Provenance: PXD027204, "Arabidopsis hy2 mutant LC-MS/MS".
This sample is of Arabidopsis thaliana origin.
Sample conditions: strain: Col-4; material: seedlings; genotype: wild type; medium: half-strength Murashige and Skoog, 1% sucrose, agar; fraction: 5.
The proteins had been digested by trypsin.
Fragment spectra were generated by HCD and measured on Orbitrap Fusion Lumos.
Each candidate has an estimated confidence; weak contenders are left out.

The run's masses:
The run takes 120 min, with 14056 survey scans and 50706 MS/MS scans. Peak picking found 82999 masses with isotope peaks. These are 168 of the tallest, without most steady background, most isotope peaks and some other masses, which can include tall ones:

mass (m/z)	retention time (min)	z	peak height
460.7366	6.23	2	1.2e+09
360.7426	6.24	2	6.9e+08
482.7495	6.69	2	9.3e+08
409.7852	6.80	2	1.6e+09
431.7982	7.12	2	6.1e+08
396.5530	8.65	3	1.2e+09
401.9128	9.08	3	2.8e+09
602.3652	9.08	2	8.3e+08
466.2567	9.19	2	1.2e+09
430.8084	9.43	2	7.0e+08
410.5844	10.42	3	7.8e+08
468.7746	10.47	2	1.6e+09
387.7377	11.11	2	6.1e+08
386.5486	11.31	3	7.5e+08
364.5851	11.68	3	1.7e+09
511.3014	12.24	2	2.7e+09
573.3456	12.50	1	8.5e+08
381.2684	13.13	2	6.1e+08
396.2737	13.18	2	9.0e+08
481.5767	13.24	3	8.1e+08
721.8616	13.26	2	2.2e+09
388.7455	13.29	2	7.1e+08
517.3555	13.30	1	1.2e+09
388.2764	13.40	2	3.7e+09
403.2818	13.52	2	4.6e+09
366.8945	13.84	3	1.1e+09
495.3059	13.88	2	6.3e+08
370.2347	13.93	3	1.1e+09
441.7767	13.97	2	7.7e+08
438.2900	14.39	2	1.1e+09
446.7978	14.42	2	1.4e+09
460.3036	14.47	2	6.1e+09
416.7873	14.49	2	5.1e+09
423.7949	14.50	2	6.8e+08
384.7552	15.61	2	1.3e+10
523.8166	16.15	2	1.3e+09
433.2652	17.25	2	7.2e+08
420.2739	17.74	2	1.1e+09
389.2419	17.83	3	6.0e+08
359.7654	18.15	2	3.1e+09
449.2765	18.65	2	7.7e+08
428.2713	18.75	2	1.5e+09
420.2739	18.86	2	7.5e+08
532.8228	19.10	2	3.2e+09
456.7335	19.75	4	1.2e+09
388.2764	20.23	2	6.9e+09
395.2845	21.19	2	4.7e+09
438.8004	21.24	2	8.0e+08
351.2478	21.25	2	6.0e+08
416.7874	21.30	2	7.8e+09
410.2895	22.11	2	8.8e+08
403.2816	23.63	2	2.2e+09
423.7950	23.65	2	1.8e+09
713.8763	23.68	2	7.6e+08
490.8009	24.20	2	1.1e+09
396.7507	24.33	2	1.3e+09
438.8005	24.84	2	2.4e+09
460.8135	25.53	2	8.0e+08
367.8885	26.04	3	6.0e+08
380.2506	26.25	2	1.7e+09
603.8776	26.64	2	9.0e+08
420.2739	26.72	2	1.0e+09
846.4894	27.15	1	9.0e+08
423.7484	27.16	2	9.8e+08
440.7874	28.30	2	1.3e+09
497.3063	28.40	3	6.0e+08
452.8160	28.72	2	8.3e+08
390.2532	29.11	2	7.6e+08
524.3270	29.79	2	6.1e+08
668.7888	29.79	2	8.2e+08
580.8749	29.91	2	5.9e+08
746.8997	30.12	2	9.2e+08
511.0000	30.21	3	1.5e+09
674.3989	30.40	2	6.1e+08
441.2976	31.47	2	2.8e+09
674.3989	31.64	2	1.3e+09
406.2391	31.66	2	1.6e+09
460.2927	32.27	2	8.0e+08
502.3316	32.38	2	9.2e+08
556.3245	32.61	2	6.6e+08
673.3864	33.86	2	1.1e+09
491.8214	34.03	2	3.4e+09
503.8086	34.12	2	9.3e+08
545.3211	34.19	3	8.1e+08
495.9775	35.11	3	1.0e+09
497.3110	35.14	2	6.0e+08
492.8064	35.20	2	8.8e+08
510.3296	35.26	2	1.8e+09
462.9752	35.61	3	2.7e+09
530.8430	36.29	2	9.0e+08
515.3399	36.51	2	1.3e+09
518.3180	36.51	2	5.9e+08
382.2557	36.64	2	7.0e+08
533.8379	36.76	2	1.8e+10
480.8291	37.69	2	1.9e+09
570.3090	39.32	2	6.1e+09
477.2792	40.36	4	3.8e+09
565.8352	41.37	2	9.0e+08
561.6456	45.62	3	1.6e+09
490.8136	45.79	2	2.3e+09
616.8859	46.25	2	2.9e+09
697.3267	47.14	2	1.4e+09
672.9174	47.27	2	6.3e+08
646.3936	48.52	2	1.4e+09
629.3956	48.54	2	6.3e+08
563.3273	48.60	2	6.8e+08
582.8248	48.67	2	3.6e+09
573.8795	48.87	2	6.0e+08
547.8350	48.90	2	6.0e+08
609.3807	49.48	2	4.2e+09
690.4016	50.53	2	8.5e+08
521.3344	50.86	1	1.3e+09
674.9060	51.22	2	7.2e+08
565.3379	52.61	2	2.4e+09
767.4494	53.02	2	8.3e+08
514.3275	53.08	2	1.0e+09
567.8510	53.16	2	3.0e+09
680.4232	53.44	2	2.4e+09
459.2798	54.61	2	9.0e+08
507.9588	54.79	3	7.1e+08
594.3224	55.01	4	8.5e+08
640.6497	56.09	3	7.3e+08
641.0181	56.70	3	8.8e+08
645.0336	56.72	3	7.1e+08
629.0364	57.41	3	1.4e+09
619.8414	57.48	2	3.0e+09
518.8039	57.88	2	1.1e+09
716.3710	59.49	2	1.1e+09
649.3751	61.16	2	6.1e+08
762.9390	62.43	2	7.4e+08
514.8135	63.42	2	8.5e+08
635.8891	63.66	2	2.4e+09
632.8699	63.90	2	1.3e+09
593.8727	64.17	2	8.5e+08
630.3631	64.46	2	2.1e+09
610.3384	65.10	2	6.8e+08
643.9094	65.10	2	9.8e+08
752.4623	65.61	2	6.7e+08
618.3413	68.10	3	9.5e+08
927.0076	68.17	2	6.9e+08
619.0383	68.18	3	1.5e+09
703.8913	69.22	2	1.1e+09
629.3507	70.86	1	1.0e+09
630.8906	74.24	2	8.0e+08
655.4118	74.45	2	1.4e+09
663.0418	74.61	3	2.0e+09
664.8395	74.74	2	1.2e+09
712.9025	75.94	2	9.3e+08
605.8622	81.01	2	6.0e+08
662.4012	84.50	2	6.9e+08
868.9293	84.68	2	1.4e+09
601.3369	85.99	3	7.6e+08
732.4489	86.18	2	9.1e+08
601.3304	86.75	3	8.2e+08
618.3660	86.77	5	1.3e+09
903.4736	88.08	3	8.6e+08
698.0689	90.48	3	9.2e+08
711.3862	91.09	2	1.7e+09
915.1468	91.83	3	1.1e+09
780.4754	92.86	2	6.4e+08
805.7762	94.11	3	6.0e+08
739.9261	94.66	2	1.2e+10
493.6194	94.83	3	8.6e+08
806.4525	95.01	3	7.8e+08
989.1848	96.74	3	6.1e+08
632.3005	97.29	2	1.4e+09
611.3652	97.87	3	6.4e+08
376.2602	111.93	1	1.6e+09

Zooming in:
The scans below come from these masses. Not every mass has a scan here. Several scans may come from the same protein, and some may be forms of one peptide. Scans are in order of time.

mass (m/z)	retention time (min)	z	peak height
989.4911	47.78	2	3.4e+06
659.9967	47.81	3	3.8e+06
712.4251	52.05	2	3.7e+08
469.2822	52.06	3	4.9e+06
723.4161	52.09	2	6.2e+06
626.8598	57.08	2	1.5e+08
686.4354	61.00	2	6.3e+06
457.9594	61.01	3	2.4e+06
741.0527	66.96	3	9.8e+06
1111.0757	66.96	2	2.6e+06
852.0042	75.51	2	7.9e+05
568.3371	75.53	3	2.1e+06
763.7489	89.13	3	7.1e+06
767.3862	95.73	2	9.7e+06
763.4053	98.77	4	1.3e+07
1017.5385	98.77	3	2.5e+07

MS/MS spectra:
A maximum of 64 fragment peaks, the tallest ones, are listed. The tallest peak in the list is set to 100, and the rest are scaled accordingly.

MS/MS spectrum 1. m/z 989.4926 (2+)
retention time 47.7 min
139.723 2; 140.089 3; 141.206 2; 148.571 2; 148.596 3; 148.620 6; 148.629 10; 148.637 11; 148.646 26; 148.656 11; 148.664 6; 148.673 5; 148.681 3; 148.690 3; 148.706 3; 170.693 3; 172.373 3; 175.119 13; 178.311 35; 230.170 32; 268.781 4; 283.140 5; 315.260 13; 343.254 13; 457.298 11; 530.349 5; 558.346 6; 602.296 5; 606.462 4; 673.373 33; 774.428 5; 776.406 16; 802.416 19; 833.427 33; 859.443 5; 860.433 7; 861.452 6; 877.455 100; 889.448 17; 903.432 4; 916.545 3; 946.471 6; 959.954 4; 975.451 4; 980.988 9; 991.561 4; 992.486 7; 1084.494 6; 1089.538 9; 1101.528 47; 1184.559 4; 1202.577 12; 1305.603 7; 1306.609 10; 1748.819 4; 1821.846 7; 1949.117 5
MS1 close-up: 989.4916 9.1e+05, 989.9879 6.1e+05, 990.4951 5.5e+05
Possible peptides: {"(tmt)-LNTDESPN(deam)TPGQYGVR": 0.99}
From: Thioredoxin M2, chloroplastic (TRXM2, Q9SEU8)
Peak assignments: 175.119 = y1; 230.170 = tag ion; 283.140 = int PGQ; 315.260 = a1; 343.254 = b1; 457.298 = b2; 530.349 = a3; 558.346 = b3; 602.296 = int PGQYGV; 673.373 = b4; 776.406 = y7; 802.416 = b5; 859.443 = y8-H2O; 860.433 = y8-NH3; 861.452 = a6; 877.455 = y8; 889.448 = b6; 975.451 = y9-NH3; 992.486 = y9; 1084.494 = b8-NH3; 1089.538 = y10; 1101.528 = b8; 1184.559 = b9-H2O; 1202.577 = b9; 1305.603 = y12; 1306.609 = y12 13C

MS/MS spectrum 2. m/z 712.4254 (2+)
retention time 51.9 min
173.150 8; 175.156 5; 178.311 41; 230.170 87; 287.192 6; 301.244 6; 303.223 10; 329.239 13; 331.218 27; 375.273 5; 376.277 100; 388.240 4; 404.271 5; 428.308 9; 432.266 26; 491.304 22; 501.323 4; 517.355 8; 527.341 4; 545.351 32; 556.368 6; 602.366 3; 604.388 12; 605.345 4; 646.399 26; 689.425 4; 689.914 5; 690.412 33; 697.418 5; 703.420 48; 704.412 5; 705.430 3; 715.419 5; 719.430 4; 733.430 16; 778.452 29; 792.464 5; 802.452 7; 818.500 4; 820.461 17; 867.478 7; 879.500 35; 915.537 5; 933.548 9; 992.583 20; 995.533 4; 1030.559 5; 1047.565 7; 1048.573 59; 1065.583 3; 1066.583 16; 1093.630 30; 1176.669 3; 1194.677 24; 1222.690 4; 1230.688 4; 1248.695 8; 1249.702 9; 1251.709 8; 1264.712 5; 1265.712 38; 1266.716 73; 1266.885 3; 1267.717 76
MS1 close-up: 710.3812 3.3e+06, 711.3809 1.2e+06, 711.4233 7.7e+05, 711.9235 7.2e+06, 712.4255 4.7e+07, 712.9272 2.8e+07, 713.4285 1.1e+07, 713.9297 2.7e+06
Possible peptides: {"(tmt)-TTLTSSLDK(tmt)": 0.99}
From: Thioredoxin M2, chloroplastic (TRXM2, Q9SEU8)
Peak assignments: 230.170 = tag ion; 303.223 = a1; 331.218 = b1; 376.277 = y1; 404.271 = a2; 432.266 = b2; 491.304 = y2; 517.355 = a3; 527.341 = b3-H2O; 545.351 = b3; 604.388 = y3; 646.399 = b4; 703.420 = parent-H2O++; 715.419 = b5-H2O; 733.430 = b5; 778.452 = y5; 792.464 = a6; 802.452 = b6-H2O; 820.461 = b6; 879.500 = y6; 915.537 = b7-H2O; 933.548 = b7; 992.583 = y7; 1030.559 = b8-H2O; 1048.573 = b8; 1093.630 = y8
Probably mixed in: (tmt)-VVQYVNDK(tmt) (2+), giving 428.308 = b2; 556.368 = b3; 605.345 = y3; 704.412 = y4; 719.430 = b4; 818.500 = b5; 867.478 = y5; 995.533 = y6; 1047.565 = b7

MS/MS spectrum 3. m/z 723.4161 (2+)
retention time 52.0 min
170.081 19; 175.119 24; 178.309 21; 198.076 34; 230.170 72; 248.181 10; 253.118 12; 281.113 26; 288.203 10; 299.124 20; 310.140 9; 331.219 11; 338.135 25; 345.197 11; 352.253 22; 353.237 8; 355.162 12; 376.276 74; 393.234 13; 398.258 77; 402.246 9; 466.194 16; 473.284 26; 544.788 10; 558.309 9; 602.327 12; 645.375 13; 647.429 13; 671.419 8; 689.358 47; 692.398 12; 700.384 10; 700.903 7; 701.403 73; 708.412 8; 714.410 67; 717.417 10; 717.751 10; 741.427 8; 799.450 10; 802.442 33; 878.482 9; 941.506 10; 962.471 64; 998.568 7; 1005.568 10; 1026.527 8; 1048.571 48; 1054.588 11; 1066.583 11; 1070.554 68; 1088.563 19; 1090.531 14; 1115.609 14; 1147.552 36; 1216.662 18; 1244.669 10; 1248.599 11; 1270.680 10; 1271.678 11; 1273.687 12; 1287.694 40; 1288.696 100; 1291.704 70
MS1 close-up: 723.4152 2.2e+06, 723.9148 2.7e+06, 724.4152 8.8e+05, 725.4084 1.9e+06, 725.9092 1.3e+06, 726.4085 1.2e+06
Possible peptides: unknown

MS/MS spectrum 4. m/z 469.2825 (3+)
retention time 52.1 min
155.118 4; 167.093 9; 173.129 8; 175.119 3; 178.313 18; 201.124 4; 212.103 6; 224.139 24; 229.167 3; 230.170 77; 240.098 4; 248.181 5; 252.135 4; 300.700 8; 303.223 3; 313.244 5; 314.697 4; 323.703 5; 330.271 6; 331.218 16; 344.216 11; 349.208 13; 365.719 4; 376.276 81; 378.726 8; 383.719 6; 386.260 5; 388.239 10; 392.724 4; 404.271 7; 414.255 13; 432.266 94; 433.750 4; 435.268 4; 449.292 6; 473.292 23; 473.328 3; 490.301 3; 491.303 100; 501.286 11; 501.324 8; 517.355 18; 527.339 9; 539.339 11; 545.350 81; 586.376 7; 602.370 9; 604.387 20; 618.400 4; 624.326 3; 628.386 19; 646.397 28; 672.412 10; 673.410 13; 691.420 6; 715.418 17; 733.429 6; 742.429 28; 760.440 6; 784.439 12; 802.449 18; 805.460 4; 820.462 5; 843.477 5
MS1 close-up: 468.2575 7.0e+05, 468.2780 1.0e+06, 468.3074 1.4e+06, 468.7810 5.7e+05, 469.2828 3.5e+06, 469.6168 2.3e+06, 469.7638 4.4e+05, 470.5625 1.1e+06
Relative to scan 2, the neutral mass is about 18.01 Da lighter. The peaks in common include scan 2's b1, b2, b3, b4, b5, y1, y2 and y3. Moved by the same mass: that scan's b6 to 802.449, y5 to 760.440.
Possible peptides: {"(tmt)-TTLTSS(-h2o)LDK(tmt)": 0.75, "(tmt)-TTLTS(-h2o)SLDK(tmt)": 0.10}
Too few site-determining ions to place the modification firmly.
From: Thioredoxin M2, chloroplastic (TRXM2, Q9SEU8)
Peak assignments (best match): 230.170 = tag ion; 303.223 = a1; 331.218 = b1; 376.276 = y1; 404.271 = a2; 414.255 = b2-H2O; 432.266 = b2; 473.292 = y2-H2O; 491.303 = y2; 517.355 = a3; 527.339 = b3-H2O; 545.350 = b3; 586.376 = y3-H2O; 604.387 = y3; 618.400 = a4; 628.386 = b4-H2O; 646.397 = b4; 673.410 = y4; 715.418 = b5-H2O; 733.429 = b5; 742.429 = y5-H2O; 760.440 = y5; 784.439 = b6-H2O; 802.449 = b6; 843.477 = y6-H2O

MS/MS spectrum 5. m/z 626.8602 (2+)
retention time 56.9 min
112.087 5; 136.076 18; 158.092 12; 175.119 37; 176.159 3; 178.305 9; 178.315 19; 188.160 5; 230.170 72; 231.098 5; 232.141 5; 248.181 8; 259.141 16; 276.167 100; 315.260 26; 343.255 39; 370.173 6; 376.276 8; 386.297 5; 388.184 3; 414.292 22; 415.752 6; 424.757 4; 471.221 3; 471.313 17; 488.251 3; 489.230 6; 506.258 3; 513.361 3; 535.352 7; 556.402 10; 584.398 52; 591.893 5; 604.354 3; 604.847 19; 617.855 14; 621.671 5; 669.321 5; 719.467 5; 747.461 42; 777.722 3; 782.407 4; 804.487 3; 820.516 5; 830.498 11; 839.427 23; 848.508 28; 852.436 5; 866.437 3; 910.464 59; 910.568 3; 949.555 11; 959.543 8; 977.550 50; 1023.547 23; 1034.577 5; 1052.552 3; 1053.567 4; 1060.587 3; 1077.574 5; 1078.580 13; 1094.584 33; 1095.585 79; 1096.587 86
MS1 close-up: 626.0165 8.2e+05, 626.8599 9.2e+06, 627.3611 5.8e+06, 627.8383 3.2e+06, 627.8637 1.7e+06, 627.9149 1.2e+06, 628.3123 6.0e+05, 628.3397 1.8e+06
Possible peptides: {"(tmt)-LAGLYTETR": 0.99}
From: NAD(P)-binding Rossmann-fold superfamily protein (EMB2799, Q8VZB1)
Peak assignments: 112.087 = imm. R-NH3; 136.076 = imm. Y; 158.092 = y1-NH3; 175.119 = y1; 230.170 = tag ion; 231.098 = int TE; 259.141 = y2-NH3; 276.167 = y2; 315.260 = a1; 343.255 = b1; 386.297 = a2; 388.184 = y3-NH3; 414.292 = b2; 471.313 = b3; 488.251 = y4-H2O; 489.230 = y4-NH3; 506.258 = y4; 556.402 = a4; 584.398 = b4; 617.855 = parent-H2O++; 669.321 = y5; 719.467 = a5; 747.461 = b5; 782.407 = y6; 820.516 = a6; 830.498 = b6-H2O; 839.427 = y7; 848.508 = b6; 910.464 = y8; 949.555 = a7; 959.543 = b7-H2O; 977.550 = b7; 1060.587 = b8-H2O

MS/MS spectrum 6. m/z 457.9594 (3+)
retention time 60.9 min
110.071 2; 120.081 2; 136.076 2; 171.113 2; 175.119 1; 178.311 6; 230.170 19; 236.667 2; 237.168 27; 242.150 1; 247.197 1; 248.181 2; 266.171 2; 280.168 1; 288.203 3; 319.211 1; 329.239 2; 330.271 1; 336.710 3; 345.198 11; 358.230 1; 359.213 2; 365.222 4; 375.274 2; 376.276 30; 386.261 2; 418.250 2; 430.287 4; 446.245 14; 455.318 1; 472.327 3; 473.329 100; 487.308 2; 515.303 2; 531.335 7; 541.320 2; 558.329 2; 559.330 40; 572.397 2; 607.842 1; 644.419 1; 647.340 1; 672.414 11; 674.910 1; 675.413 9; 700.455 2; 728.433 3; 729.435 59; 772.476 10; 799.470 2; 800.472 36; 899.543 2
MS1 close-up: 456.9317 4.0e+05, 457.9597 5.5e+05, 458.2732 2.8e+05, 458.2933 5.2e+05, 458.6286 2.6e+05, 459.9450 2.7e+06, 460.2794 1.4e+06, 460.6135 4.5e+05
Possible peptides: {"(tmt)-DTIIGAVPK(tmt)": 0.99}
From: Thioredoxin M2, chloroplastic (TRXM2, Q9SEU8)
Peak assignments: 171.113 = int IG; 230.170 = tag ion; 237.168 = y2++; 242.150 = int IGA; 345.198 = b1; 376.276 = y1; 418.250 = a2; 446.245 = b2; 455.318 = y2-H2O; 473.329 = y2; 531.335 = a3; 541.320 = b3-H2O; 559.330 = b3; 572.397 = y3; 644.419 = a4; 672.414 = b4; 700.455 = y5; 729.435 = b5; 772.476 = a6; 800.472 = b6; 899.543 = b7

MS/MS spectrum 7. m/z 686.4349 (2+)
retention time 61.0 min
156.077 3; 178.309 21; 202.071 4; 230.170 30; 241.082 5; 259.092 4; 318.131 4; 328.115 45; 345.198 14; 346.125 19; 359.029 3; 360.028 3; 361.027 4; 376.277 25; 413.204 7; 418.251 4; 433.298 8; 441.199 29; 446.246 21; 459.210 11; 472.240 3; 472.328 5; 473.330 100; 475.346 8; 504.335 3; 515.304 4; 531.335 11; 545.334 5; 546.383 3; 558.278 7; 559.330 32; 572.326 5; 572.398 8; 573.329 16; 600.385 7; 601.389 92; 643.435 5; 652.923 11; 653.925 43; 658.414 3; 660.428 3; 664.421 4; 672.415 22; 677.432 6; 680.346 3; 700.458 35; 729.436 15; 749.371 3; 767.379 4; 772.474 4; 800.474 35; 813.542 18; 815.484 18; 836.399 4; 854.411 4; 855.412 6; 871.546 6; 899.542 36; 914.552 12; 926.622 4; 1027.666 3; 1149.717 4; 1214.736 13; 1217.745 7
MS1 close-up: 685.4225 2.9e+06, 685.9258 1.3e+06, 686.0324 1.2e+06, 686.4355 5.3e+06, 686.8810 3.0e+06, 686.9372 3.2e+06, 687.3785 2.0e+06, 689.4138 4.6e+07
Same neutral mass as scan 6, at another charge and at about the same time. The peaks in common include scan 6's b4, b5, b6, b7, y1, y2, y3 and y5.
Possible peptides: {"(tmt)-DTIIGAVPK(tmt)": 0.99}
From: Thioredoxin M2, chloroplastic (TRXM2, Q9SEU8)
Peak assignments: 230.170 = tag ion; 345.198 = b1; 376.277 = y1; 418.251 = a2; 446.246 = b2; 473.330 = y2; 531.335 = a3; 559.330 = b3; 572.398 = y3; 643.435 = y4; 672.415 = b4; 677.432 = parent-H2O++; 700.458 = y5; 729.436 = b5; 772.474 = a6; 800.474 = b6; 813.542 = y6; 871.546 = a7; 899.542 = b7; 926.622 = y7; 1027.666 = y8

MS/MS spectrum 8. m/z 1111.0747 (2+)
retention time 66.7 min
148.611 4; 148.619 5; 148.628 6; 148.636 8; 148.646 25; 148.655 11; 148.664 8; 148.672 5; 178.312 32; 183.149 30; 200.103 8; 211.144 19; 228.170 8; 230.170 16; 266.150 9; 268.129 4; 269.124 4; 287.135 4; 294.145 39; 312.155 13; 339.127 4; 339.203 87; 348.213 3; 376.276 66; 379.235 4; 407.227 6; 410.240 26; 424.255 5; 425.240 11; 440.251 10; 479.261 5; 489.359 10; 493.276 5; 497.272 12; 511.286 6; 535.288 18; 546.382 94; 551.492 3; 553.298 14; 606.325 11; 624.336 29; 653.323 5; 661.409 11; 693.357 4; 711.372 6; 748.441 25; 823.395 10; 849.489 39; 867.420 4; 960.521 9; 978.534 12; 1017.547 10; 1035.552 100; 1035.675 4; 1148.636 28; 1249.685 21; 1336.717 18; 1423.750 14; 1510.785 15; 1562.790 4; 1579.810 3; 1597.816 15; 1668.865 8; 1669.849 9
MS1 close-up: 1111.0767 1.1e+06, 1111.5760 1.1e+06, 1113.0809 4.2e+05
Possible peptides: {"(ac)-ATPIQASSSSTIGETSDGLK(tmt)": 0.99}
From: NAD(P)-binding Rossmann-fold superfamily protein (EMB2799, Q8VZB1)
Peak assignments: 183.149 = int PI-CO; 200.103 = int QA; 211.144 = int PI; 230.170 = tag ion; 269.124 = int QAS-H2O; 287.135 = int QAS; 294.145 = b3-H2O; 312.155 = b3; 339.203 = int PIQ; 376.276 = y1; 407.227 = b4-H2O; 410.240 = int PIQA; 425.240 = b4; 440.251 = int TPIQ; 489.359 = y2; 497.272 = int PIQAS; 535.288 = b5-H2O; 546.382 = y3; 553.298 = b5; 606.325 = b6-H2O; 624.336 = b6; 661.409 = y4; 693.357 = b7-H2O; 711.372 = b7; 748.441 = y5; 849.489 = y6; 867.420 = b9-H2O; 960.521 = y7-H2O; 978.534 = y7; 1017.547 = y8-H2O; 1035.552 = y8; 1148.636 = y9; 1249.685 = y10; 1336.717 = y11; 1423.750 = y12; 1510.785 = y13; 1579.810 = y14-H2O; 1597.816 = y14; 1668.865 = y15

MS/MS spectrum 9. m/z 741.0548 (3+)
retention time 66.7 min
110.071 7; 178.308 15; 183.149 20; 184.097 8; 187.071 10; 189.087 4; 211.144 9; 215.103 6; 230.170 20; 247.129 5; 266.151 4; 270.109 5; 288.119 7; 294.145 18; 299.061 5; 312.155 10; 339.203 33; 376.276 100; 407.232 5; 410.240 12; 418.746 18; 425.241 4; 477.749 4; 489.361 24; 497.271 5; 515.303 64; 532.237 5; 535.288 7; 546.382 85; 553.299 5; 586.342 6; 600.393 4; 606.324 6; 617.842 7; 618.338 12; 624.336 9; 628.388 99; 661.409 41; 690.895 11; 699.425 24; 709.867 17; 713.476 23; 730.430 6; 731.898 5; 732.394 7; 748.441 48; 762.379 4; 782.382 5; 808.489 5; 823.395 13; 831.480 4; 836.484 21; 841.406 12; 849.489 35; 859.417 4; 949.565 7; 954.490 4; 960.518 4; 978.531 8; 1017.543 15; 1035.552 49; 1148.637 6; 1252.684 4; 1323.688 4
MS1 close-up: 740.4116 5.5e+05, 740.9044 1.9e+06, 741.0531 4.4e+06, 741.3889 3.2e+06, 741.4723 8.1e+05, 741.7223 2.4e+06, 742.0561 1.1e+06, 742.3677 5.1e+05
The same neutral mass as scan 8, at another charge and at about the same time. Shared peaks include scan 8's y2, y3, y4, y5, y6, y7, y8 and y9.
Possible peptides: {"(ac)-ATPIQASSSSTIGETSDGLK(tmt)": 0.99}
From: NAD(P)-binding Rossmann-fold superfamily protein (EMB2799, Q8VZB1)
Peak assignments: 183.149 = int PI-CO; 187.071 = int GE; 189.087 = int ST; 211.144 = int PI; 215.103 = b2; 230.170 = tag ion; 270.109 = int GET-H2O; 288.119 = int GET; 294.145 = b3-H2O; 312.155 = b3; 339.203 = int PIQ; 376.276 = y1; 407.232 = b4-H2O; 410.240 = int PIQA; 425.241 = b4; 489.361 = y2; 497.271 = int PIQAS; 535.288 = b5-H2O; 546.382 = y3; 553.299 = b5; 606.324 = b6-H2O; 624.336 = b6; 661.409 = y4; 730.430 = y5-H2O; 748.441 = y5; 831.480 = y6-H2O; 849.489 = y6; 960.518 = y7-H2O; 978.531 = y7; 1017.543 = y8-H2O; 1035.552 = y8; 1148.637 = y9

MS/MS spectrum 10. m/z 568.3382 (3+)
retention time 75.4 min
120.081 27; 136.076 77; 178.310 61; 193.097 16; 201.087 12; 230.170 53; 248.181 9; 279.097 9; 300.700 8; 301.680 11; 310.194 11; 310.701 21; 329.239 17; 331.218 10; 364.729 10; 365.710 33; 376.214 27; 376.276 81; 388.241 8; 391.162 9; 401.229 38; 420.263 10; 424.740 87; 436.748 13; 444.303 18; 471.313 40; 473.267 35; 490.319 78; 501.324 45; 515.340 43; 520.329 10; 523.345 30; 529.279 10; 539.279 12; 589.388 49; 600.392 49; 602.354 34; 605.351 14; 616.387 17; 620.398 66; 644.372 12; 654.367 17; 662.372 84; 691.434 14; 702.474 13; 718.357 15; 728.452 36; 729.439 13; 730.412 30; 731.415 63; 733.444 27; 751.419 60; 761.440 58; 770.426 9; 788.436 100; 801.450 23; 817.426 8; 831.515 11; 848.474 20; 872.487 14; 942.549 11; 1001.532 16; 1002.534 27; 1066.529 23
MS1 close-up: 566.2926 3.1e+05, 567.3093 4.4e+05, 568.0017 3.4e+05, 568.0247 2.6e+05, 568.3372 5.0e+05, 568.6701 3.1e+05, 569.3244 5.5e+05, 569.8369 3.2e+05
Possible peptides: {"(tmt)-VAAMQAAELVNK(tmt)": 0.99}
From: Uncharacterized protein (AXX17_At3g51320, A0A178V6Q8)
Peak assignments: 230.170 = tag ion; 329.239 = b1; 376.276 = y1; 471.313 = b3; 490.319 = y2; 589.388 = y3; 602.354 = b4; 702.474 = y4; 730.412 = b5; 801.450 = b6; 831.515 = y5; 872.487 = b7; 1001.532 = b8
Probably mixed in: (tmt)-VFEGVPPPYDK(tmt) (3+), giving 605.351 = b3; 654.367 = y3; 662.372 = b4; 751.419 = y4; 761.440 = b5; 848.474 = y5

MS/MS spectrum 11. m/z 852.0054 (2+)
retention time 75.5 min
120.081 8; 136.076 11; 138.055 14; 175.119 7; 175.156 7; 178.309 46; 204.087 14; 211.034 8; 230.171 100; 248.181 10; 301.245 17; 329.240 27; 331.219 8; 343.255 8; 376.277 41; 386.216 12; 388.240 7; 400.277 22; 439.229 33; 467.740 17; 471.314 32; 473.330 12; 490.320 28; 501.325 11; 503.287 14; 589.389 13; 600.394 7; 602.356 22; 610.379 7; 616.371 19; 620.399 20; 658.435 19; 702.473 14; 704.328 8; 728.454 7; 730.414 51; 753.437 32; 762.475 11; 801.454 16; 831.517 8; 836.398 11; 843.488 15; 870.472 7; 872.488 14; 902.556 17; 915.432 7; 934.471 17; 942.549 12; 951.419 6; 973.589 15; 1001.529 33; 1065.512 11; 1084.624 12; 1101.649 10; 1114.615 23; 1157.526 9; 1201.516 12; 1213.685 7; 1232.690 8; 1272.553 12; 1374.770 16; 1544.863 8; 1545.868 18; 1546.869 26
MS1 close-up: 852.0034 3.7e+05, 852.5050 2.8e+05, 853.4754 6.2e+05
Same neutral mass as scan 10, in a different charge state and at about the same time. Shared peaks include scan 10's b6, b7, b8, y1, y2, y3, y4 and y5.
Possible peptides: {"(tmt)-VAAMQAAELVNK(tmt)": 0.99}
From: Uncharacterized protein (AXX17_At3g51320, A0A178V6Q8)
Peak assignments: 230.171 = tag ion; 301.245 = a1; 329.240 = b1; 376.277 = y1; 400.277 = b2; 471.314 = b3; 490.320 = y2; 589.389 = y3; 602.356 = b4; 702.473 = y4; 730.414 = b5; 801.454 = b6; 831.517 = y5; 843.488 = parent-NH3++; 872.488 = b7; 902.556 = y6; 973.589 = y7; 1001.529 = b8; 1084.624 = y8-NH3; 1101.649 = y8; 1114.615 = b9; 1213.685 = b10; 1232.690 = y9; 1374.770 = y11

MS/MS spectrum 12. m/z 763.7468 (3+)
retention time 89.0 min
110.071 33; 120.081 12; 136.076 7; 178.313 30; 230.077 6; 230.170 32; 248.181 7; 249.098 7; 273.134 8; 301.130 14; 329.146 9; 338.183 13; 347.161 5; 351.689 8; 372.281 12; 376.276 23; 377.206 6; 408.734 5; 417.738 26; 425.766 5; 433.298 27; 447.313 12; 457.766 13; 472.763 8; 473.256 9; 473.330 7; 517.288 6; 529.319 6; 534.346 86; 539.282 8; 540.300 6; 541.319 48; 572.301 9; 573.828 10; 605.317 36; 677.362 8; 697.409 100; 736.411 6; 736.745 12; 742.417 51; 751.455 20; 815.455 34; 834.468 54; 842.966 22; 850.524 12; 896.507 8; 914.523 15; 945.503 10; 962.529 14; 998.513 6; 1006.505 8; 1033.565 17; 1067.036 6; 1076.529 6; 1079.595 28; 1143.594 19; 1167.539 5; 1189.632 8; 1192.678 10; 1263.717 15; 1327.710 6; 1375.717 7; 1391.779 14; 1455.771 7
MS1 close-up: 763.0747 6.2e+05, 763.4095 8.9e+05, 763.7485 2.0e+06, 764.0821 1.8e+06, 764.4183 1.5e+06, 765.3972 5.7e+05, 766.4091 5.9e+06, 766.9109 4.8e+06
Possible peptides: {"(tmt)-M(ox)IDPLVNDLAQHYTGK(tmt)": 0.99}
From: Thioredoxin M2, chloroplastic (TRXM2, Q9SEU8)
Peak assignments: 110.071 = imm. H; 136.076 = imm. Y; 230.077 = int ND; 230.170 = tag ion; 273.134 = int HY-CO; 301.130 = int HY; 329.146 = int VND; 376.276 = y1; 377.206 = b1; 408.734 = y5-H2O++; 417.738 = y5++; 433.298 = y2; 472.763 = y6-H2O++; 473.256 = y6-NH3++; 517.288 = y7++; 534.346 = y3; 539.282 = int PLVND; 541.319 = b3-CH4SO; 573.828 = y8++; 605.317 = b3; 697.409 = y4; 742.417 = parent-CH4SO+++; 751.455 = b5-CH4SO; 815.455 = b5; 834.468 = y5; 842.966 = y13++; 850.524 = b6-CH4SO; 896.507 = b6-H2O; 914.523 = b6; 945.503 = y6-NH3; 962.529 = y6; 1033.565 = y7; 1079.595 = b8-CH4SO; 1143.594 = b8; 1192.678 = b9-CH4SO; 1263.717 = b10-CH4SO; 1327.710 = b10; 1375.717 = y10; 1391.779 = b11-CH4SO; 1455.771 = b11

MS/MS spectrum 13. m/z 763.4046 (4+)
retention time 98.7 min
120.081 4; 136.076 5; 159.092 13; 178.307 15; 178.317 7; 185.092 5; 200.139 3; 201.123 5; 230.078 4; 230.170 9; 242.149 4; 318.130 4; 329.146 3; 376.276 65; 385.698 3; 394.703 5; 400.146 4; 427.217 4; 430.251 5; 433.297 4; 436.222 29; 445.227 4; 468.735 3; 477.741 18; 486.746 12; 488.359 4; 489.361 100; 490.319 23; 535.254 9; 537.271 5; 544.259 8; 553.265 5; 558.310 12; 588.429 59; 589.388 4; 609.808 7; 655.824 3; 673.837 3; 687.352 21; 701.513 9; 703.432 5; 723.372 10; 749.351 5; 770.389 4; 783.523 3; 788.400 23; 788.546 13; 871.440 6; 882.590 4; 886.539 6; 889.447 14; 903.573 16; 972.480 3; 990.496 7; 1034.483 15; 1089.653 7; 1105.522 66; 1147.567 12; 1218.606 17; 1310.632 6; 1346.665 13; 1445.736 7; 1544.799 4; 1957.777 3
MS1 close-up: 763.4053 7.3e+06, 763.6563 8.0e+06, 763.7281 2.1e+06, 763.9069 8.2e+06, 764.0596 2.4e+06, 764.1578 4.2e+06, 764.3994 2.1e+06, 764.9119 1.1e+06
Possible peptides: {"(tmt)-EAQETTTDIQVVNDSTWDSLVLK(tmt)": 0.99}
From: Thioredoxin M2, chloroplastic (TRXM2, Q9SEU8)
Peak assignments: 159.092 = imm. W; 201.123 = int SL; 230.078 = int ND; 230.170 = tag ion; 242.149 = int IQ; 318.130 = int TTD; 329.146 = int AQE; 376.276 = y1; 430.251 = b2; 489.361 = y2; 558.310 = b3; 588.429 = y3; 687.352 = b4; 701.513 = y4; 770.389 = b5-H2O; 788.400 = b5; 788.546 = y5; 871.440 = b6-H2O; 886.539 = y6-NH3; 889.447 = b6; 903.573 = y6; 972.480 = b7-H2O; 990.496 = b7; 1089.653 = y7; 1105.522 = b8; 1218.606 = b9; 1346.665 = b10; 1445.736 = b11; 1544.799 = b12

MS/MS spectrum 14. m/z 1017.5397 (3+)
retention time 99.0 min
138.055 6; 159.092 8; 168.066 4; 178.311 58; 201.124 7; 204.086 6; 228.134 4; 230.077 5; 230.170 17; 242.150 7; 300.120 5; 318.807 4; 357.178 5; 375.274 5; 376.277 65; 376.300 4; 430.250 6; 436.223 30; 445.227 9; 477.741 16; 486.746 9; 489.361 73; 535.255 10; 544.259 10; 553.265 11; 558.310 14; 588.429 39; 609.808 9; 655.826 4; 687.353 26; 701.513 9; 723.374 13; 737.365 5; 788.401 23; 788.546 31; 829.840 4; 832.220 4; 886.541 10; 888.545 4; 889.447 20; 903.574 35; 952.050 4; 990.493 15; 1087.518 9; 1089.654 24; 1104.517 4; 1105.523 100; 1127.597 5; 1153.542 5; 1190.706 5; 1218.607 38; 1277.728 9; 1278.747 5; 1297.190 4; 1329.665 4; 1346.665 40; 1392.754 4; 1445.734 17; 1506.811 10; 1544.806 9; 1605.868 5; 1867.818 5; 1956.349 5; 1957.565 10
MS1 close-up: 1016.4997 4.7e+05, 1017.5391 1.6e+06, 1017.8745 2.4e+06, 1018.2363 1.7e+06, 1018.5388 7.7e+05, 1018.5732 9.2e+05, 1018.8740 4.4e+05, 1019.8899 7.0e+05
The same neutral mass as scan 13, at another charge and at about the same time. Recurring here: that scan's b12, y1, y2, y3, y4, y5, y6 and y7.
Possible peptides: {"(tmt)-EAQETTTDIQVVNDSTWDSLVLK(tmt)": 0.99}
From: Thioredoxin M2, chloroplastic (TRXM2, Q9SEU8)
Peak assignments: 159.092 = imm. W; 201.124 = int SL; 228.134 = int QV; 230.077 = int ND; 230.170 = tag ion; 242.150 = int IQ; 357.178 = int DIQ; 376.277 = y1; 430.250 = b2; 489.361 = y2; 558.310 = b3; 588.429 = y3; 687.353 = b4; 701.513 = y4; 788.401 = b5; 788.546 = y5; 886.541 = y6-NH3; 889.447 = b6; 903.574 = y6; 990.493 = b7; 1087.518 = b8-H2O; 1089.654 = y7; 1105.523 = b8; 1190.706 = y8; 1218.607 = b9; 1277.728 = y9; 1346.665 = b10; 1392.754 = y10; 1445.734 = b11; 1506.811 = y11; 1544.806 = b12; 1605.868 = y12

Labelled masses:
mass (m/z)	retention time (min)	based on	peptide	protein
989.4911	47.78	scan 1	(tmt)-LNTDESPN(deam)TPGQYGVR	TRXM2
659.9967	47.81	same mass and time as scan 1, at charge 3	(tmt)-LNTDESPN(deam)TPGQYGVR	TRXM2
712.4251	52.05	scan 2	(tmt)-TTLTSSLDK(tmt)	TRXM2
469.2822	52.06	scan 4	(tmt)-TTLTSS(-h2o)LDK(tmt) (site uncertain)	TRXM2
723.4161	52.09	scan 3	no label	-
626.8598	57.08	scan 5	(tmt)-LAGLYTETR	NAD(P)-binding Rossmann-fold superfamily protein (Q8VZB1)
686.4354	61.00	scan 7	(tmt)-DTIIGAVPK(tmt)	TRXM2
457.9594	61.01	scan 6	(tmt)-DTIIGAVPK(tmt)	TRXM2
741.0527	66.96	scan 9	(ac)-ATPIQASSSSTIGETSDGLK(tmt)	NAD(P)-binding Rossmann-fold superfamily protein (Q8VZB1)
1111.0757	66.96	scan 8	(ac)-ATPIQASSSSTIGETSDGLK(tmt)	NAD(P)-binding Rossmann-fold superfamily protein (Q8VZB1)
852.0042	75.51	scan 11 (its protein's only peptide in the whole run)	(tmt)-VAAMQAAELVNK(tmt)	Uncharacterized protein (A0A178V6Q8) (rests on one peptide)
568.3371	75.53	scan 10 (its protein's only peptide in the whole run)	(tmt)-VAAMQAAELVNK(tmt)	Uncharacterized protein (A0A178V6Q8) (rests on one peptide)
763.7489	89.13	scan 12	(tmt)-M(ox)IDPLVNDLAQHYTGK(tmt)	TRXM2
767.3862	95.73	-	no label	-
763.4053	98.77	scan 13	(tmt)-EAQETTTDIQVVNDSTWDSLVLK(tmt)	TRXM2
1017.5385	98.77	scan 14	(tmt)-EAQETTTDIQVVNDSTWDSLVLK(tmt)	TRXM2

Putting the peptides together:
- Scans 1, 2, 4, 6, 7, 12, 13 and 14: 5 peptides of Thioredoxin M2, chloroplastic (TRXM2, Q9SEU8). These scans cover residues 74-96, 115-130, 136-151 and 166-183 of its 186 residues.
- Scans 5, 8 and 9: 2 peptides of NAD(P)-binding Rossmann-fold superfamily protein (EMB2799, Q8VZB1). These scans cover residues 60-79 and 231-239 of its 351 residues.